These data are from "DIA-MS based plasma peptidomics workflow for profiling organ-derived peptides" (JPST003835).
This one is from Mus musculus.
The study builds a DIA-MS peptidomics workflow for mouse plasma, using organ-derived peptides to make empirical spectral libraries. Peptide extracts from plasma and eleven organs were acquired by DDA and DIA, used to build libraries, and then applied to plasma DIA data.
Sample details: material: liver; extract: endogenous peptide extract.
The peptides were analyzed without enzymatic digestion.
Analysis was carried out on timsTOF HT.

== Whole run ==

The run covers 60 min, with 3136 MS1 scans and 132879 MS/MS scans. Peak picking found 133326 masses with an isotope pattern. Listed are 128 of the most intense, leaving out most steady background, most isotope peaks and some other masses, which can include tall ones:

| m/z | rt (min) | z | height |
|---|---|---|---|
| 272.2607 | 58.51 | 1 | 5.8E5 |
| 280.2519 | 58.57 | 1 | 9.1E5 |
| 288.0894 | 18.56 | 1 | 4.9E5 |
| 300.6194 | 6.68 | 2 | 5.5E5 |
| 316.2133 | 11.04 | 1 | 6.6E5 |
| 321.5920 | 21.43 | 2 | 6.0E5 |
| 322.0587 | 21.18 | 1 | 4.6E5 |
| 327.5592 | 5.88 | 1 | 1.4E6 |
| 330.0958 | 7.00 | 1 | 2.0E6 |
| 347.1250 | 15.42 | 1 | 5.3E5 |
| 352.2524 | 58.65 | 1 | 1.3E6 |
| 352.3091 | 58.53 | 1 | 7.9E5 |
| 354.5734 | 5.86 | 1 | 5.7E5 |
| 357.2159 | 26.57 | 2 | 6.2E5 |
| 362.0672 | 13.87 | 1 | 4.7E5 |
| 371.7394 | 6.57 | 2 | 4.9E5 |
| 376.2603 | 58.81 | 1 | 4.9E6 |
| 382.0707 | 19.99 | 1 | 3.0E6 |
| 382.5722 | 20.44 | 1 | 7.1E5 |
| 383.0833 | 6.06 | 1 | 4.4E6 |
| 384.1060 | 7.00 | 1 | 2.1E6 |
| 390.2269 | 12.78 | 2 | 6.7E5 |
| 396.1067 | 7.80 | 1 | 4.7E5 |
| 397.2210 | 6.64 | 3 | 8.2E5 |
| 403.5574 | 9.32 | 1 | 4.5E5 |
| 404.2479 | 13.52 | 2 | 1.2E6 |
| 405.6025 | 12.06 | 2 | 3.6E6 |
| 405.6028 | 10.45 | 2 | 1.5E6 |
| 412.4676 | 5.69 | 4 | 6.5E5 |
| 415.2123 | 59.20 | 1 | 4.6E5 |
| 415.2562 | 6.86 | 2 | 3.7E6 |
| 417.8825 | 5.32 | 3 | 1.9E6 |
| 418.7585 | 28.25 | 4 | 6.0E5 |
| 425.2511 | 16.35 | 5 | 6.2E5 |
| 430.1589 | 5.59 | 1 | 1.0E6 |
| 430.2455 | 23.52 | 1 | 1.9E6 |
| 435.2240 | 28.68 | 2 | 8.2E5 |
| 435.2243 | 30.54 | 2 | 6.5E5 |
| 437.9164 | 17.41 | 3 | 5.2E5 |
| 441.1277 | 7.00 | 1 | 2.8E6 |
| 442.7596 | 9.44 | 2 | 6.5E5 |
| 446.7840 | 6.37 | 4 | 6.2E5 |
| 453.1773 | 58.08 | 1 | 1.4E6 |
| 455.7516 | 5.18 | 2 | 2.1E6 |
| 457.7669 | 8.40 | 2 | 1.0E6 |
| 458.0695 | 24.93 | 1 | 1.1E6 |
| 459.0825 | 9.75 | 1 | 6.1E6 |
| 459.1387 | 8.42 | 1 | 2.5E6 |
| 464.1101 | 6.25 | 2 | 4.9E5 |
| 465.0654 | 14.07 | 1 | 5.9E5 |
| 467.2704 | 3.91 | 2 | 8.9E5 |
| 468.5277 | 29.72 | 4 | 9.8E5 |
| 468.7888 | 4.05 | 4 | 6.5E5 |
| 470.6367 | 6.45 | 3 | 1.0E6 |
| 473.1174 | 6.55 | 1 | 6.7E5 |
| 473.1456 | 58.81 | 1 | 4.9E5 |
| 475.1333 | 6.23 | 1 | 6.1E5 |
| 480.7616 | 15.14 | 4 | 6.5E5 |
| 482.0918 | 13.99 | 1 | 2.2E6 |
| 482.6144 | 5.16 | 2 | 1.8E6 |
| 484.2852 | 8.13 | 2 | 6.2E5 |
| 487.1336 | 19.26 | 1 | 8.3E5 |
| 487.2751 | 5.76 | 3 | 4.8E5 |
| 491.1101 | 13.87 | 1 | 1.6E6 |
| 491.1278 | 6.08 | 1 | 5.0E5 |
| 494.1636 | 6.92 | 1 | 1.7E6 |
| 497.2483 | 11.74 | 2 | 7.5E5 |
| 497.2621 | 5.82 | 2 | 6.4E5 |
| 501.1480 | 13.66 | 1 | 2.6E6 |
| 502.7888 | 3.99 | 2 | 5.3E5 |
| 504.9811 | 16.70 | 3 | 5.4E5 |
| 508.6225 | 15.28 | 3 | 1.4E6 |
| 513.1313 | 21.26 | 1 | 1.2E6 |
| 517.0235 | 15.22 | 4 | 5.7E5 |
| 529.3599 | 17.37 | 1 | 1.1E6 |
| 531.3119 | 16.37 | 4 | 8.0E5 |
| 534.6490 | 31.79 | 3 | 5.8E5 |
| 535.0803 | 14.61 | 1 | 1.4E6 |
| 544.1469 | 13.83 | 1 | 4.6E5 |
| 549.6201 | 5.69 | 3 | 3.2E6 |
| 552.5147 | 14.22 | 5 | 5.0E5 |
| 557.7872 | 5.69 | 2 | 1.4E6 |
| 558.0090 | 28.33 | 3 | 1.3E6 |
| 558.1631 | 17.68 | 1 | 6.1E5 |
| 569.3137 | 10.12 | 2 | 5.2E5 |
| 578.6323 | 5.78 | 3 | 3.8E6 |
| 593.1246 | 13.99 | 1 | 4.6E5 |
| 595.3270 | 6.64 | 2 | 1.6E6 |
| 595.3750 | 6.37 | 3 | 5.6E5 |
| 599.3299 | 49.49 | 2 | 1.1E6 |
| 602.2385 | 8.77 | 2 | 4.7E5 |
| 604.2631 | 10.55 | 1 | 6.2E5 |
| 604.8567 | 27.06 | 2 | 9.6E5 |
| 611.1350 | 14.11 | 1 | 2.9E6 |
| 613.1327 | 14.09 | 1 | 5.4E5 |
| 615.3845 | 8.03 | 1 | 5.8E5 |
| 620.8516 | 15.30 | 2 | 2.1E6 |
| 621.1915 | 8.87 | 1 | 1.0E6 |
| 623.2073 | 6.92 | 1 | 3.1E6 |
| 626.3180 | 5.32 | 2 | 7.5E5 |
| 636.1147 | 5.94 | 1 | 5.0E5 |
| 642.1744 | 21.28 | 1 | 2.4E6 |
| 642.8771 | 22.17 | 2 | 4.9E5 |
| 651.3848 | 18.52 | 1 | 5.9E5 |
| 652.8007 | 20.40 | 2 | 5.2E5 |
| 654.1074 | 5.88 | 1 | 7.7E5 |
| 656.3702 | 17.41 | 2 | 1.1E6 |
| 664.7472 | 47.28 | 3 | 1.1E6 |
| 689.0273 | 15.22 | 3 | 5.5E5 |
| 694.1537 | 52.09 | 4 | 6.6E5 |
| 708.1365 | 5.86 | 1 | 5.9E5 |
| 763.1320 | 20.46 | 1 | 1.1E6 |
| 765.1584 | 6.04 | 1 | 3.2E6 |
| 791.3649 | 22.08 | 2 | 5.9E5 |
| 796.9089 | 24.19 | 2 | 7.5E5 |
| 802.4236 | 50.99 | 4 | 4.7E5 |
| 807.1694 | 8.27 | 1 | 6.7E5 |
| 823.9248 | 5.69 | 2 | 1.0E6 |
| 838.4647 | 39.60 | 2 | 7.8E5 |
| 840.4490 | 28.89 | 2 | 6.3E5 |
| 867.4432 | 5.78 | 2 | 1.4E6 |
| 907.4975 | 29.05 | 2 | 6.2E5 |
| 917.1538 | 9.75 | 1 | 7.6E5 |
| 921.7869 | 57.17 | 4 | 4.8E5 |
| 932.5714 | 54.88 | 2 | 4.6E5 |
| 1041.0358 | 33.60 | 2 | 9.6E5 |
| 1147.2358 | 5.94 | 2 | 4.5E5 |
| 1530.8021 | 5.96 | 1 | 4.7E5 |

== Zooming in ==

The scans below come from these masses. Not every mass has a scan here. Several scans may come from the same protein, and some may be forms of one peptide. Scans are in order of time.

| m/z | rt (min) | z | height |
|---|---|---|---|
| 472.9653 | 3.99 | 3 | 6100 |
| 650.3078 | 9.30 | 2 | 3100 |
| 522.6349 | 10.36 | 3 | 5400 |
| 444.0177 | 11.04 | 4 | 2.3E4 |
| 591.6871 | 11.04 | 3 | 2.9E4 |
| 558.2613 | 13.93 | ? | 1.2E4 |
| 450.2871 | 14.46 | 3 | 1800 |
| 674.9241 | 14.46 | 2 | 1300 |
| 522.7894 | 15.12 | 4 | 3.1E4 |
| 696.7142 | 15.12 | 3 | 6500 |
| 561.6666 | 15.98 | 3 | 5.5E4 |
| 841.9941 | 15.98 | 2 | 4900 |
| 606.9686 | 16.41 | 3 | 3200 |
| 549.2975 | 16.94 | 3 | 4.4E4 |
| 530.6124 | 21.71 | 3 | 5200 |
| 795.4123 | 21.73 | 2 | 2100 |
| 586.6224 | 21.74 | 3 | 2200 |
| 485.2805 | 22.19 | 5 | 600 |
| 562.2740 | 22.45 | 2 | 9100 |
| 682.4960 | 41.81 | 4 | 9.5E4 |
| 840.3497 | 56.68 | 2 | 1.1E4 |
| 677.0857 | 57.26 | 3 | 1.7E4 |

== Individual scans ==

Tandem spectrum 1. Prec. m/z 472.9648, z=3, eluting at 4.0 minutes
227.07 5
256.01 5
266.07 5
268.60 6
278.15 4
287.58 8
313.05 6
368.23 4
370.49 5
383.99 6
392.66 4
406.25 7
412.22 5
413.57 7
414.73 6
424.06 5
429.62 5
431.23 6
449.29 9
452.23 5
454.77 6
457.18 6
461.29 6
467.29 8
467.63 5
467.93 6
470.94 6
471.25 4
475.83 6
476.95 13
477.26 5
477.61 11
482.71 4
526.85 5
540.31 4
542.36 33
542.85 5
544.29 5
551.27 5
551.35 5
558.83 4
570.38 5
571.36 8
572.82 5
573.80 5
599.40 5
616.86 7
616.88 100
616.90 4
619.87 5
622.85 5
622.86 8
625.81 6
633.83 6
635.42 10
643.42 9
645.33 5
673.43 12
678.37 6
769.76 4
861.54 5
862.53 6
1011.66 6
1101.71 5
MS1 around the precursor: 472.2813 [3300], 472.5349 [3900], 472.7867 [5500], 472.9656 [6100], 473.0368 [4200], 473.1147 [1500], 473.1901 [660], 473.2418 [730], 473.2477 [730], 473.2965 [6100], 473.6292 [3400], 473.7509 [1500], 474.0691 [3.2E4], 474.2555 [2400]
Likeliest peptide: ALGSKVKAQKKKM
Estimated confidence: highly likely, 90%
Peak identities:
m/z 278.15: y2
m/z 406.25: y3
m/z 861.54: y7
m/z 616.88: y11 2+
m/z 673.43: y12 2+
m/z 1011.66: b10
m/z 570.38: b11 2+
m/z 467.29: precursor-NH3 3+

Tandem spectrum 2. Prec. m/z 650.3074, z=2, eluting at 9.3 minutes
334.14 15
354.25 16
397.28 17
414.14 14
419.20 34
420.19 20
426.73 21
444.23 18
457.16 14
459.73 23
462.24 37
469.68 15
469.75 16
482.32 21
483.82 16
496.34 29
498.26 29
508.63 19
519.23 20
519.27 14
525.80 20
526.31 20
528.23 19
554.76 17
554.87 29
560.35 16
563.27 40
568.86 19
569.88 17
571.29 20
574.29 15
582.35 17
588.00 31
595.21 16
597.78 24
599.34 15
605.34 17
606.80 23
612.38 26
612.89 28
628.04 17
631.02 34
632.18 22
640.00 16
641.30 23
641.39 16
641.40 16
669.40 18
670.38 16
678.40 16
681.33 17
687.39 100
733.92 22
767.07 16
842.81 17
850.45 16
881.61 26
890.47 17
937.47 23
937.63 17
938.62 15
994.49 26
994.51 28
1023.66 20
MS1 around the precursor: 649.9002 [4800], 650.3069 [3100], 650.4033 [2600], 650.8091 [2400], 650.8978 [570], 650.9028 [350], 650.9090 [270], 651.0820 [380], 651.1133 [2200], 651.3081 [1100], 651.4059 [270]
Likeliest peptide: SSMGSYPKKPMS
Estimated confidence: almost certain, 99%
Peak identities:
m/z 334.14: y3
m/z 462.24: y4
m/z 687.39: y6
m/z 850.45: y7
m/z 937.47: y8
m/z 994.51: y9
m/z 563.27: y10 2+
m/z 606.80: y11 2+
m/z 597.78: b11 2+
m/z 444.23: y4-H2O
m/z 554.76: y10-NH3 2+
m/z 595.21: b6-H2O
m/z 641.30: precursor-H2O 2+

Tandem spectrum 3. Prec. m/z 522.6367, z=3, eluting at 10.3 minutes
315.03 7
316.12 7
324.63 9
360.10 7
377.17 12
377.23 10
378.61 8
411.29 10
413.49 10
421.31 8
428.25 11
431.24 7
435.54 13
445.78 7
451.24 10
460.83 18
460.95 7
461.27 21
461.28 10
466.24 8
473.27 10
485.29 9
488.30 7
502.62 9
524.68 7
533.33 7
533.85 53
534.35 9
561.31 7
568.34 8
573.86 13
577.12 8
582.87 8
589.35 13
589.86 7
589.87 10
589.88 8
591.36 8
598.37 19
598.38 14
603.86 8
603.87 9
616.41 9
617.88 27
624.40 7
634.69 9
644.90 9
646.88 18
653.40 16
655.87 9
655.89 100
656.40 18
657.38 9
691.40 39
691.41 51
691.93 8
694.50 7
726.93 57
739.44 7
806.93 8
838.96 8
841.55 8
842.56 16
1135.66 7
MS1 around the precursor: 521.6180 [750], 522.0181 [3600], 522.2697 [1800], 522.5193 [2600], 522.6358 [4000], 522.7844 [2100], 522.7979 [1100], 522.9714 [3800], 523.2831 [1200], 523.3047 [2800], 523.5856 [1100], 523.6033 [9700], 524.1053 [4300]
Likeliest peptide: [Acetyl]-AAADEPKPKKLKVE
Estimated confidence: almost certain, 99%
Peak identities:
m/z 488.30: y4
m/z 616.41: y5
m/z 841.55: y7
m/z 533.85: y9 2+
m/z 598.37: y10 2+
m/z 655.89: y11 2+
m/z 691.41: y12 2+
m/z 461.27: y12 3+
m/z 726.93: y13 2+
m/z 598.38: y5-H2O
m/z 589.86: y10-NH3 2+
m/z 646.88: y11-H2O 2+
m/z 316.12: int ADE
m/z 694.50: int PKKLKV

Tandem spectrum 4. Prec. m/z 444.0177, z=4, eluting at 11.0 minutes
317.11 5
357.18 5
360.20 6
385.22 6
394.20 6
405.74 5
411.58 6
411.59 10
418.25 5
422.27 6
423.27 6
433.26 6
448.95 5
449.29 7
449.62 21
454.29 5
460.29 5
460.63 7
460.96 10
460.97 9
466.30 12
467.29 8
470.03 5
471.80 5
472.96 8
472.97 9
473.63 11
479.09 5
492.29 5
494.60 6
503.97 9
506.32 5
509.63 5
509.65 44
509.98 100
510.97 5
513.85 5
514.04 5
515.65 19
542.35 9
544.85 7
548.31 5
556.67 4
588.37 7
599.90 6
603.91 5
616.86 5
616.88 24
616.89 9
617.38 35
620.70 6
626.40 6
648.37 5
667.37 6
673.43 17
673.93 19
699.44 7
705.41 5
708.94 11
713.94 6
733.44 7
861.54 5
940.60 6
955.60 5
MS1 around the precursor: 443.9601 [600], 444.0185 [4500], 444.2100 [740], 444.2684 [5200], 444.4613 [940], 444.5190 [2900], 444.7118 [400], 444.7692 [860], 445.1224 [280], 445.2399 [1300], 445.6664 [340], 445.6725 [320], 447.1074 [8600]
Against scan 1, this peptide measures about 356.17 Da heavier. Shared peaks include scan 1's y7, y11 2+ and y12 2+.
Likeliest peptide: DLQALGSKVKAQKKKM
Estimated confidence: almost certain, 99%
Peak identities:
m/z 733.44: y6
m/z 861.54: y7
m/z 544.85: y9 2+
m/z 588.37: y10 2+
m/z 616.88: y11 2+
m/z 411.59: y11 3+
m/z 673.43: y12 2+
m/z 449.29: y12 3+
m/z 708.94: y13 2+
m/z 472.96: y13 3+
m/z 515.65: y14 3+
m/z 357.18: b3
m/z 617.38: y11 2+ M+1
m/z 673.93: y12 2+ M+1

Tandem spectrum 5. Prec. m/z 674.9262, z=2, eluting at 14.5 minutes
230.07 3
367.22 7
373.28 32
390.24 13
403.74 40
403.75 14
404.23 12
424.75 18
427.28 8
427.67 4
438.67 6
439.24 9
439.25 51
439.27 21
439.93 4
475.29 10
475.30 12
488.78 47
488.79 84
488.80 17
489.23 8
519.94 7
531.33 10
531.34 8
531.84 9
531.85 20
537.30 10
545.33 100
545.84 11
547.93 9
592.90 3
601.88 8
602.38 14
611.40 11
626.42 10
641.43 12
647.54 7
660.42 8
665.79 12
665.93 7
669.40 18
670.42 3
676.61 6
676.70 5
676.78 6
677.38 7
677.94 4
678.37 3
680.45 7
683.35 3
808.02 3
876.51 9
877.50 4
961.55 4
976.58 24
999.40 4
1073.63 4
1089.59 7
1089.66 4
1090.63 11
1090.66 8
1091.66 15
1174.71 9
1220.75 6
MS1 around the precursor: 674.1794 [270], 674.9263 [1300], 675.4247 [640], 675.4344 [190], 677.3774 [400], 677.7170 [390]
Likeliest peptide: VVARGVSHAVLLK
Estimated confidence: highly likely, 90%
Peak identities:
m/z 373.28: y3
m/z 680.45: y6
m/z 669.40: b7
m/z 403.74: b8 2+
m/z 877.50: b9
m/z 439.25: b9 2+
m/z 976.58: b10
m/z 488.79: b10 2+
m/z 1089.66: b11
m/z 545.33: b11 2+
m/z 601.88: b12 2+
m/z 531.34: y10-H2O 2+
m/z 665.93: precursor-H2O 2+
m/z 531.84: y10-H2O 2+ M+1

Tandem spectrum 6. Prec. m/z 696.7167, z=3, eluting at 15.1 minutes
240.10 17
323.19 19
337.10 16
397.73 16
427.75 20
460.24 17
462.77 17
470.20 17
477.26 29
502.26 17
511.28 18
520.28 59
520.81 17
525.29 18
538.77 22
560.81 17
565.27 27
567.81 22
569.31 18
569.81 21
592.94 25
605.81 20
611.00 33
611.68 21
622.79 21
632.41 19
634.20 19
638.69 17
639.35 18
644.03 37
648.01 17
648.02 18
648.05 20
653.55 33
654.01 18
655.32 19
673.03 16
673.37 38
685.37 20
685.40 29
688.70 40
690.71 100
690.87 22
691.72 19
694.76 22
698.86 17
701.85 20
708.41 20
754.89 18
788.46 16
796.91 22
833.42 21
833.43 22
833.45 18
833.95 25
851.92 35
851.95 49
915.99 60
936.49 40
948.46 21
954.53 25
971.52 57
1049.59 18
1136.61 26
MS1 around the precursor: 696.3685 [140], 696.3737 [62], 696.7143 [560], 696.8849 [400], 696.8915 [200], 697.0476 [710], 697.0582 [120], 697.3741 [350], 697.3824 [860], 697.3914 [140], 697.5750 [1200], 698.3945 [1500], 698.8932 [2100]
Likeliest peptide: ASVKGHTTGLSLNNERLYK
Estimated confidence: almost certain, 99%
Peak identities:
m/z 708.41: y5
m/z 936.49: y7
m/z 1049.59: y8
m/z 525.29: y8 2+
m/z 1136.61: y9
m/z 754.89: y13 2+
m/z 851.95: y15 2+
m/z 915.99: y16 2+
m/z 611.00: y16 3+
m/z 644.03: y17 3+
m/z 520.28: b11 2+
m/z 690.87: b14 2+
m/z 833.43: b16 2+
m/z 971.52: b18 2+
m/z 460.24: y7-NH3 2+
m/z 511.28: b11-H2O 2+
m/z 567.81: b12-H2O 2+
m/z 690.71: precursor-H2O 3+

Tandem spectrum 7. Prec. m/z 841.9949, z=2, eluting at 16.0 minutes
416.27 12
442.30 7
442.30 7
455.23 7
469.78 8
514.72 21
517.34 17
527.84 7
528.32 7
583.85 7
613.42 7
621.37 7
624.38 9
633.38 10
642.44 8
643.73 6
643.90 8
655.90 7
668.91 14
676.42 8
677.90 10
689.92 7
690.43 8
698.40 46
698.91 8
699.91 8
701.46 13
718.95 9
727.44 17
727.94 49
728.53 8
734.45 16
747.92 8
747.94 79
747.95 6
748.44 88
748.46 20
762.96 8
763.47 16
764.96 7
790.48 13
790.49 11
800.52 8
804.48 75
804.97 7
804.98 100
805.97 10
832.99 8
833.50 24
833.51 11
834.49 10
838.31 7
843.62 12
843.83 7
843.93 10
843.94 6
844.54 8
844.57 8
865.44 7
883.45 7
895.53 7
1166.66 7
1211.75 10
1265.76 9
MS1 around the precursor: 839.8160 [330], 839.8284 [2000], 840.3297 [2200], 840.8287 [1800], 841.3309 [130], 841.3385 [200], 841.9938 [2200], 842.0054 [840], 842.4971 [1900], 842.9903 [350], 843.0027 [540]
Likeliest peptide: SAAPAGGDKKVIATKVLG
Estimated confidence: almost certain, 99%
Peak identities:
m/z 517.34: y5
m/z 701.46: y7
m/z 800.52: y8
m/z 727.44: y15 2+
m/z 762.96: y16 2+
m/z 455.23: b6
m/z 1166.66: b13
m/z 698.40: b15 2+
m/z 747.94: b16 2+
m/z 804.48: b17 2+
m/z 832.99: precursor-H2O 2+
m/z 442.30: int TKVL
m/z 748.44: b16 2+ M+1
m/z 804.98: b17 2+ M+1

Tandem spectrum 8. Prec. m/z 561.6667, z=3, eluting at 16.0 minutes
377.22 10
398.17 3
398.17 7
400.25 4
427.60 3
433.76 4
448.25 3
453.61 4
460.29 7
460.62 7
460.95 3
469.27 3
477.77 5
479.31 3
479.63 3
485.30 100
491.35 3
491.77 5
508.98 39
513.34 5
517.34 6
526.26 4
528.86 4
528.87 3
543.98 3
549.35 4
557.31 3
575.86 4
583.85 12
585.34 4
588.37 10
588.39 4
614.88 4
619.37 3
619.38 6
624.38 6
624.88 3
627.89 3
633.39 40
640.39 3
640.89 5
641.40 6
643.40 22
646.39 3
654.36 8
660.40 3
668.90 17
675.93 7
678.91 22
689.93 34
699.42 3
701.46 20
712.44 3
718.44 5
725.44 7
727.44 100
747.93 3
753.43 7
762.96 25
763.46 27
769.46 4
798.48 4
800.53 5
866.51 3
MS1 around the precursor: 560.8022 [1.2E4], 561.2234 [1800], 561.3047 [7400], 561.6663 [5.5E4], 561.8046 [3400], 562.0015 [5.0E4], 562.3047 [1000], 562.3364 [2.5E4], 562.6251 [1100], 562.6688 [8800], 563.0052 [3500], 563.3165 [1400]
The same neutral mass as scan 7, in a different charge state and at about the same time. Recurring here: that scan's b16 2+, y5, y7, y8, y15 2+ and y16 2+.
Likeliest peptide: SAAPAGGDKKVIATKVLG
Estimated confidence: almost certain, 99%
Peak identities:
m/z 517.34: y5
m/z 588.37: y6
m/z 701.46: y7
m/z 800.53: y8
m/z 528.86: y10 2+
m/z 614.88: y12 2+
m/z 643.40: y13 2+
m/z 678.91: y14 2+
m/z 727.44: y15 2+
m/z 485.30: y15 3+
m/z 762.96: y16 2+
m/z 508.98: y16 3+
m/z 798.48: y17 2+
m/z 491.77: b11 2+
m/z 747.93: b16 2+
m/z 718.44: y15-H2O 2+
m/z 398.17: int PAGGD
m/z 400.25: int ATKV
m/z 763.46: y16 2+ M+1

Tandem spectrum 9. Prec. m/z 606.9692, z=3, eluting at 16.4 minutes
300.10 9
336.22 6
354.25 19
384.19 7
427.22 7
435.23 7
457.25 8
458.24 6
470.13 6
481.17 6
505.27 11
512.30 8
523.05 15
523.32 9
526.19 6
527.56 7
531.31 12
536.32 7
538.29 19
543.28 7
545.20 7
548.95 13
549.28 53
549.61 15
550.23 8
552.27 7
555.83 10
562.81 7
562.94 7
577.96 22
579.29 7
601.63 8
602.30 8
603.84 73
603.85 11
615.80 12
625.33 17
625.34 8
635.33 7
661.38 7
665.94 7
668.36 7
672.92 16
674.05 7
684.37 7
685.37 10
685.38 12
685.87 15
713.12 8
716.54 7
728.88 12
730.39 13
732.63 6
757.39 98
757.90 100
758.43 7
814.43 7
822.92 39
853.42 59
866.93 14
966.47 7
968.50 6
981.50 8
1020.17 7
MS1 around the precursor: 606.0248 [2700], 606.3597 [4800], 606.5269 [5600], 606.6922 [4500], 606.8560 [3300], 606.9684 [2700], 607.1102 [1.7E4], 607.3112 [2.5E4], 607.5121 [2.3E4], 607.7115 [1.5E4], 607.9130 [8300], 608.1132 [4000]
Likeliest peptide: SSMGSYPKKPMSSYLR
Estimated confidence: almost certain, 99%
Peak identities:
m/z 538.29: y4
m/z 625.33: y5
m/z 853.42: y7
m/z 427.22: y7 2+
m/z 603.84: y10 2+
m/z 685.37: y11 2+
m/z 728.88: y12 2+
m/z 757.39: y13 2+
m/z 822.92: y14 2+
m/z 548.95: y14 3+
m/z 577.96: y15 3+
m/z 966.47: b9
m/z 354.25: int PKK
m/z 685.87: y11 2+ M+1
m/z 757.90: y13 2+ M+1

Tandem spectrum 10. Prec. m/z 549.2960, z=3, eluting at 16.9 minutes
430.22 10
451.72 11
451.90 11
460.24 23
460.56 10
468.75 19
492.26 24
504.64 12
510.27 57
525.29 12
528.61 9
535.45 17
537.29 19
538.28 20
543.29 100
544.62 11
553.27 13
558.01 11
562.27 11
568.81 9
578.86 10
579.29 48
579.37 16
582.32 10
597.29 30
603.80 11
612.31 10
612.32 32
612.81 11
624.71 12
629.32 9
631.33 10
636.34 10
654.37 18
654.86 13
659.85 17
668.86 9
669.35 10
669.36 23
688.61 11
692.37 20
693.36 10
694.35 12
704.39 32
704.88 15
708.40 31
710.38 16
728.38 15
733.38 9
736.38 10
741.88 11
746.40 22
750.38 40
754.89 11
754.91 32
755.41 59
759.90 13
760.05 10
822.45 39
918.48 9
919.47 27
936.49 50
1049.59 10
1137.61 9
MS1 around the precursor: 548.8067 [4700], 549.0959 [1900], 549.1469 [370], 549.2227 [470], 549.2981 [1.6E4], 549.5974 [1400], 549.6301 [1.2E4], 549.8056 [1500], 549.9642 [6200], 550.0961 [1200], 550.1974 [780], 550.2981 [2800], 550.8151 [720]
Against scan 6, this peptide measures about 442.26 Da lighter. Recurring here: that scan's y5, y7, y8 and y8 2+. Shifted by that mass, divided by the ion's charge: scan 6's b16 2+ to 612.31 (b11 2+ here), b18 2+ to 750.38 (b13 2+ here).
Likeliest peptide: HTTGLSLNNERLYK
Estimated confidence: almost certain, 99%
Peak identities:
m/z 579.37: y4
m/z 708.40: y5
m/z 822.45: y6
m/z 936.49: y7
m/z 468.75: y7 2+
m/z 1049.59: y8
m/z 525.29: y8 2+
m/z 568.81: y9 2+
m/z 704.39: y12 2+
m/z 754.91: y13 2+
m/z 510.27: b5
m/z 597.29: b6
m/z 710.38: b7
m/z 612.31: b11 2+
m/z 668.86: b12 2+
m/z 750.38: b13 2+
m/z 918.48: y7-H2O
m/z 919.47: y7-NH3
m/z 460.24: y7-NH3 2+
m/z 746.40: y13-NH3 2+
m/z 492.26: b5-H2O
m/z 579.29: b6-H2O
m/z 692.37: b7-H2O
m/z 603.80: b11-NH3 2+
m/z 659.85: b12-H2O 2+
m/z 741.88: b13-NH3 2+
m/z 543.29: precursor-H2O 3+

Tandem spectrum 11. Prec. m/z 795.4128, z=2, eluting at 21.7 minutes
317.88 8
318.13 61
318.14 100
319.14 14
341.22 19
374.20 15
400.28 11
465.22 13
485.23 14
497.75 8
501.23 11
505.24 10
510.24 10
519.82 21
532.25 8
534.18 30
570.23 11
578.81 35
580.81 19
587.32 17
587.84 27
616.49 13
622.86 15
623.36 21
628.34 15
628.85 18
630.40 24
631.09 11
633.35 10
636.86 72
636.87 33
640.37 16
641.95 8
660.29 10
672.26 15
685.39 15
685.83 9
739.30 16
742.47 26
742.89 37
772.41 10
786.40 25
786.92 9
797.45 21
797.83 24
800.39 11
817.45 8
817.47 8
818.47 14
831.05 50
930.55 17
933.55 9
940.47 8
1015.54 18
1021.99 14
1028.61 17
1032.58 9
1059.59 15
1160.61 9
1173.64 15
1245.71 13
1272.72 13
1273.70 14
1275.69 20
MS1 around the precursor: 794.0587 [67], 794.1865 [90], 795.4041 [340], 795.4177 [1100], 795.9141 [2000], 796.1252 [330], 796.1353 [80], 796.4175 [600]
Likeliest peptide: STGKMKALIENVPDS
Estimated confidence: almost certain, 99%
Peak identities:
m/z 318.13: y3
m/z 660.29: y6
m/z 374.20: b4
m/z 505.24: b5
m/z 633.35: b6
m/z 817.45: b8
m/z 930.55: b9
m/z 1059.59: b10
m/z 1173.64: b11
m/z 587.32: b11 2+
m/z 636.86: b12 2+
m/z 685.39: b13 2+
m/z 742.89: b14 2+
m/z 940.47: y9-NH3
m/z 578.81: b11-NH3 2+
m/z 628.34: b12-NH3 2+
m/z 786.40: precursor-H2O 2+
m/z 786.92: precursor-NH3 2+

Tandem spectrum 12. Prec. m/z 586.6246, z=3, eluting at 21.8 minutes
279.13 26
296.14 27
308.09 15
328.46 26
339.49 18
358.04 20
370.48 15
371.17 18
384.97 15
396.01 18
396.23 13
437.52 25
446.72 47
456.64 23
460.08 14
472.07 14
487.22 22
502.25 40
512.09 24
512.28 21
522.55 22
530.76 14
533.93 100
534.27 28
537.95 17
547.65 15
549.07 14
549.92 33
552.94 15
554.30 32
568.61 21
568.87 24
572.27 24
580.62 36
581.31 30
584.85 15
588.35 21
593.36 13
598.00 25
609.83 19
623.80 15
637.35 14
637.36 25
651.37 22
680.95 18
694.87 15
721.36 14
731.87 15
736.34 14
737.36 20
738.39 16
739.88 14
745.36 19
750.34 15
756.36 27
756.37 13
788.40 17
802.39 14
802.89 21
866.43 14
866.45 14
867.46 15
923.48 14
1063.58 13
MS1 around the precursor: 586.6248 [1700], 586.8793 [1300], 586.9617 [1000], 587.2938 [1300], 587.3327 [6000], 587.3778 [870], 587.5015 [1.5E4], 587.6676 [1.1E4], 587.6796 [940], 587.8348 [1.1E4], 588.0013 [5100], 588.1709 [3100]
Likeliest peptide: TGHEDKVVHGWWGIH
Estimated confidence: almost certain, 99%
Peak identities:
m/z 446.72: y7 2+
m/z 609.83: y10 2+
m/z 731.87: y12 2+
m/z 552.94: y14 3+
m/z 866.43: b8
m/z 502.25: b9 2+
m/z 530.76: b10 2+
m/z 623.80: b11 2+
m/z 745.36: b13 2+
m/z 750.34: b7-NH3
m/z 736.34: b13-H2O 2+
m/z 580.62: precursor-H2O 3+

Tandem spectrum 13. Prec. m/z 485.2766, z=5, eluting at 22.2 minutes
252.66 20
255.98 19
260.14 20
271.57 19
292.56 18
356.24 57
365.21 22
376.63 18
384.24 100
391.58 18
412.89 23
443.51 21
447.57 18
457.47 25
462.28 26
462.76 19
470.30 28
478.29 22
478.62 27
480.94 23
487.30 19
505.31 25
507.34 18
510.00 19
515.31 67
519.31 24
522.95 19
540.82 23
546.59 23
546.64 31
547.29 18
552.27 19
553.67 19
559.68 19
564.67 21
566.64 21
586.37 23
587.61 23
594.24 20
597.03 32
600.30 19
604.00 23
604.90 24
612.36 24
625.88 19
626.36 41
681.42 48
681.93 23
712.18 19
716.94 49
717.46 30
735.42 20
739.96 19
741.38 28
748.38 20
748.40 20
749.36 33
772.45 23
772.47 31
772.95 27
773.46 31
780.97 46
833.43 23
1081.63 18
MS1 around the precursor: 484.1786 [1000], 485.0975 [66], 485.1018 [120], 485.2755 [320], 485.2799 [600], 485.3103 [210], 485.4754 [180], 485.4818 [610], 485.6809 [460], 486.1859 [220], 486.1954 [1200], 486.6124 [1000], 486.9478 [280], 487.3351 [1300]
Likeliest peptide: RNLYSDLQALGSKVKAQKKKM[Oxidation]
Estimated confidence: highly likely, 90%
Peak identities:
m/z 681.42: y12 2+
m/z 716.94: y13 2+
m/z 478.29: y13 3+
m/z 780.97: y14 2+
m/z 384.24: b3
m/z 547.29: b4
m/z 749.36: b6
m/z 772.45: y14-NH3 2+
m/z 356.24: a3
m/z 519.31: a4
m/z 772.95: y14-NH3 2+ M+1

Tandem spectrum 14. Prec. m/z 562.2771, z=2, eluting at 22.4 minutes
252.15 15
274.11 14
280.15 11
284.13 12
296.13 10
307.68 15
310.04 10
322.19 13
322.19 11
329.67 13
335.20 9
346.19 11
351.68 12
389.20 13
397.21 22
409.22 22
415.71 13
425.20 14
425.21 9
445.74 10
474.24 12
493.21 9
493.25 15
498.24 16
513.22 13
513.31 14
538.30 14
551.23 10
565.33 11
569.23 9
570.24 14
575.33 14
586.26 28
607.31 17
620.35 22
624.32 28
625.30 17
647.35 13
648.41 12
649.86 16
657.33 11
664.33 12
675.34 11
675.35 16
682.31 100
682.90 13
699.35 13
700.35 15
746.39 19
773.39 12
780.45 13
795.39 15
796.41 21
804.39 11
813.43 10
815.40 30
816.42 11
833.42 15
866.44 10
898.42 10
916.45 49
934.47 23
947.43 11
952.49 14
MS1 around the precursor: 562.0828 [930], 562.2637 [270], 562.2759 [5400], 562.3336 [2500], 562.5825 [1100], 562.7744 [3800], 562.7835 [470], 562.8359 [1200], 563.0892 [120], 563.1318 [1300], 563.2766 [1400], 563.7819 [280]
Likeliest peptide: [Gln->pyro-Glu]-QEAILHASTNG
Estimated confidence: almost certain, 99%
Peak identities:
m/z 586.26: y6
m/z 699.35: y7
m/z 425.20: b4
m/z 675.35: b6
m/z 746.39: b7
m/z 833.42: b8
m/z 934.47: b9
m/z 274.11: y3-NH3
m/z 569.23: y6-NH3
m/z 682.31: y7-NH3
m/z 866.44: y9-NH3
m/z 657.33: b6-H2O
m/z 916.45: b9-H2O
m/z 397.21: a4
m/z 322.19: int LHA
m/z 409.22: int LHAS

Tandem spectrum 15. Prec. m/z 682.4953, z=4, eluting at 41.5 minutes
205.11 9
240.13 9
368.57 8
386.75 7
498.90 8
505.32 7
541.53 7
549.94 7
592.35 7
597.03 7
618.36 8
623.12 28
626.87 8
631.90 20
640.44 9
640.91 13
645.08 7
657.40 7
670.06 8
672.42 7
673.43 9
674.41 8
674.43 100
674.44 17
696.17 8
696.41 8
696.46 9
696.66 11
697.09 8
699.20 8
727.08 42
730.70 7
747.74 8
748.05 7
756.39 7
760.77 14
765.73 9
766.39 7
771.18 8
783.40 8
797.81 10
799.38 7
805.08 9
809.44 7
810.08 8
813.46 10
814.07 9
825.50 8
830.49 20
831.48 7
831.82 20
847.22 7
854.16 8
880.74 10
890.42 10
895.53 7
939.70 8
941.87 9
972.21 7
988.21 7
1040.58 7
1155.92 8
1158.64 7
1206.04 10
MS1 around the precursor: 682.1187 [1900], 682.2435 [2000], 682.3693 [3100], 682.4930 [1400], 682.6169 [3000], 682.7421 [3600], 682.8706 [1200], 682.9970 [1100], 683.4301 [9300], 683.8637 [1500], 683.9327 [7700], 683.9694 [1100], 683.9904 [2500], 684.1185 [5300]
Likeliest peptide: no reliable match

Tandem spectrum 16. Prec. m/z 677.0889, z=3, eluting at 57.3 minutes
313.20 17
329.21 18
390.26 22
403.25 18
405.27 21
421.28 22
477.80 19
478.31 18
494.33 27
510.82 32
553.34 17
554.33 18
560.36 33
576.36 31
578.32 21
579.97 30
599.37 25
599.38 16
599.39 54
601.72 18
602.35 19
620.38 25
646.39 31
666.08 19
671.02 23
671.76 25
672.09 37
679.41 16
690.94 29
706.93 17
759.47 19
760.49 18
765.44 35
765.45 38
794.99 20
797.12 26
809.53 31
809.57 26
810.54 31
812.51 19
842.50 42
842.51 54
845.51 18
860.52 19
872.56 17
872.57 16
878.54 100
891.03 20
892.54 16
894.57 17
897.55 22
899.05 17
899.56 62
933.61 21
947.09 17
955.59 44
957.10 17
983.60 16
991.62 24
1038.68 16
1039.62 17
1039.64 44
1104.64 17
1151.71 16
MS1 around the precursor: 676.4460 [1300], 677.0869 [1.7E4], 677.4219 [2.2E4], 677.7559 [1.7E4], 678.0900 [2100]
Likeliest peptide: KFLPLPLTQLLSKFGLLT
Estimated confidence: almost certain, 99%
Peak identities:
m/z 403.25: y4
m/z 765.45: y7
m/z 878.54: y8
m/z 991.62: y9
m/z 599.39: b5
m/z 809.53: b7
m/z 405.27: b7 2+
m/z 1151.71: b10
m/z 576.36: b10 2+
m/z 842.51: b15 2+
m/z 899.05: b16 2+
m/z 955.59: b17 2+
m/z 860.52: y8-H2O
m/z 602.35: y11-NH3 2+
m/z 706.93: y13-H2O 2+
m/z 812.51: y15-NH3 2+
m/z 679.41: b6-NH3
m/z 510.82: b9-H2O 2+
m/z 947.09: b17-NH3 2+
m/z 421.28: int LPLP
m/z 810.54: b7 M+1

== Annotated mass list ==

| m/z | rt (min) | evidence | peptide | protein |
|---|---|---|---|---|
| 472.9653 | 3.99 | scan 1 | ALGSKVKAQKKKM | Retsat |
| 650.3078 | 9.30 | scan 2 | SSMGSYPKKPMS | Tfam |
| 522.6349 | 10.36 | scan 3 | [Acetyl]-AAADEPKPKKLKVE | Adk |
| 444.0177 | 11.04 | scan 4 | DLQALGSKVKAQKKKM | Retsat |
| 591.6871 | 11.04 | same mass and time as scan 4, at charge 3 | DLQALGSKVKAQKKKM | Retsat |
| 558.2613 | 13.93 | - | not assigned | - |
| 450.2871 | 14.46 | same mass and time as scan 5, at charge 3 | VVARGVSHAVLLK | Retsat |
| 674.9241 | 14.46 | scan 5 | VVARGVSHAVLLK | Retsat |
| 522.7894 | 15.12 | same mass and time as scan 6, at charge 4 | ASVKGHTTGLSLNNERLYK | Mttp |
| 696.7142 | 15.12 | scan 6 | ASVKGHTTGLSLNNERLYK | Mttp |
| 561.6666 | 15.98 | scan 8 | SAAPAGGDKKVIATKVLG | Ybx1 |
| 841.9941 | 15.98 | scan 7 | SAAPAGGDKKVIATKVLG | Ybx1 |
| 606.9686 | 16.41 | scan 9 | SSMGSYPKKPMSSYLR | Tfam |
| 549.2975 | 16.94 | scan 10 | HTTGLSLNNERLYK | Mttp |
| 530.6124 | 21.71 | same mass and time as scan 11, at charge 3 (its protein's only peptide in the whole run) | STGKMKALIENVPDS | Mtfr1 (rests on one peptide) |
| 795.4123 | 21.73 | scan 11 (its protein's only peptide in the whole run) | STGKMKALIENVPDS | Mtfr1 (rests on one peptide) |
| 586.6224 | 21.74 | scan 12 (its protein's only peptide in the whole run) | TGHEDKVVHGWWGIH | Stbd1 (rests on one peptide) |
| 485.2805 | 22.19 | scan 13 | RNLYSDLQALGSKVKAQKKKM[Oxidation] | Retsat |
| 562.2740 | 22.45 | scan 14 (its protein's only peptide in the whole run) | [Gln->pyro-Glu]-QEAILHASTNG | Sppl2a (rests on one peptide) |
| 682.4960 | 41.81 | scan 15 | not assigned | - |
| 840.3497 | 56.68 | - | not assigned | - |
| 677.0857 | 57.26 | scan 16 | KFLPLPLTQLLSKFGLLT | Retsat |

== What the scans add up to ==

- Scans 1, 4, 5, 13 and 16: 5 peptides of All-trans-retinol 13,14-reductase (Retsat, Q64FW2). These scans cover residues 199-228 and 589-609 of its 609 residues.
- Scans 2 and 9: 2 peptides of Transcription factor A, mitochondrial (Tfam, P40630). These scans cover residues 43-58 of its 243 residues.
- Scans 6 and 10: 2 peptides of Microsomal triglyceride transfer protein large subunit (Mttp, O08601). These scans cover residues 17-35 of its 894 residues.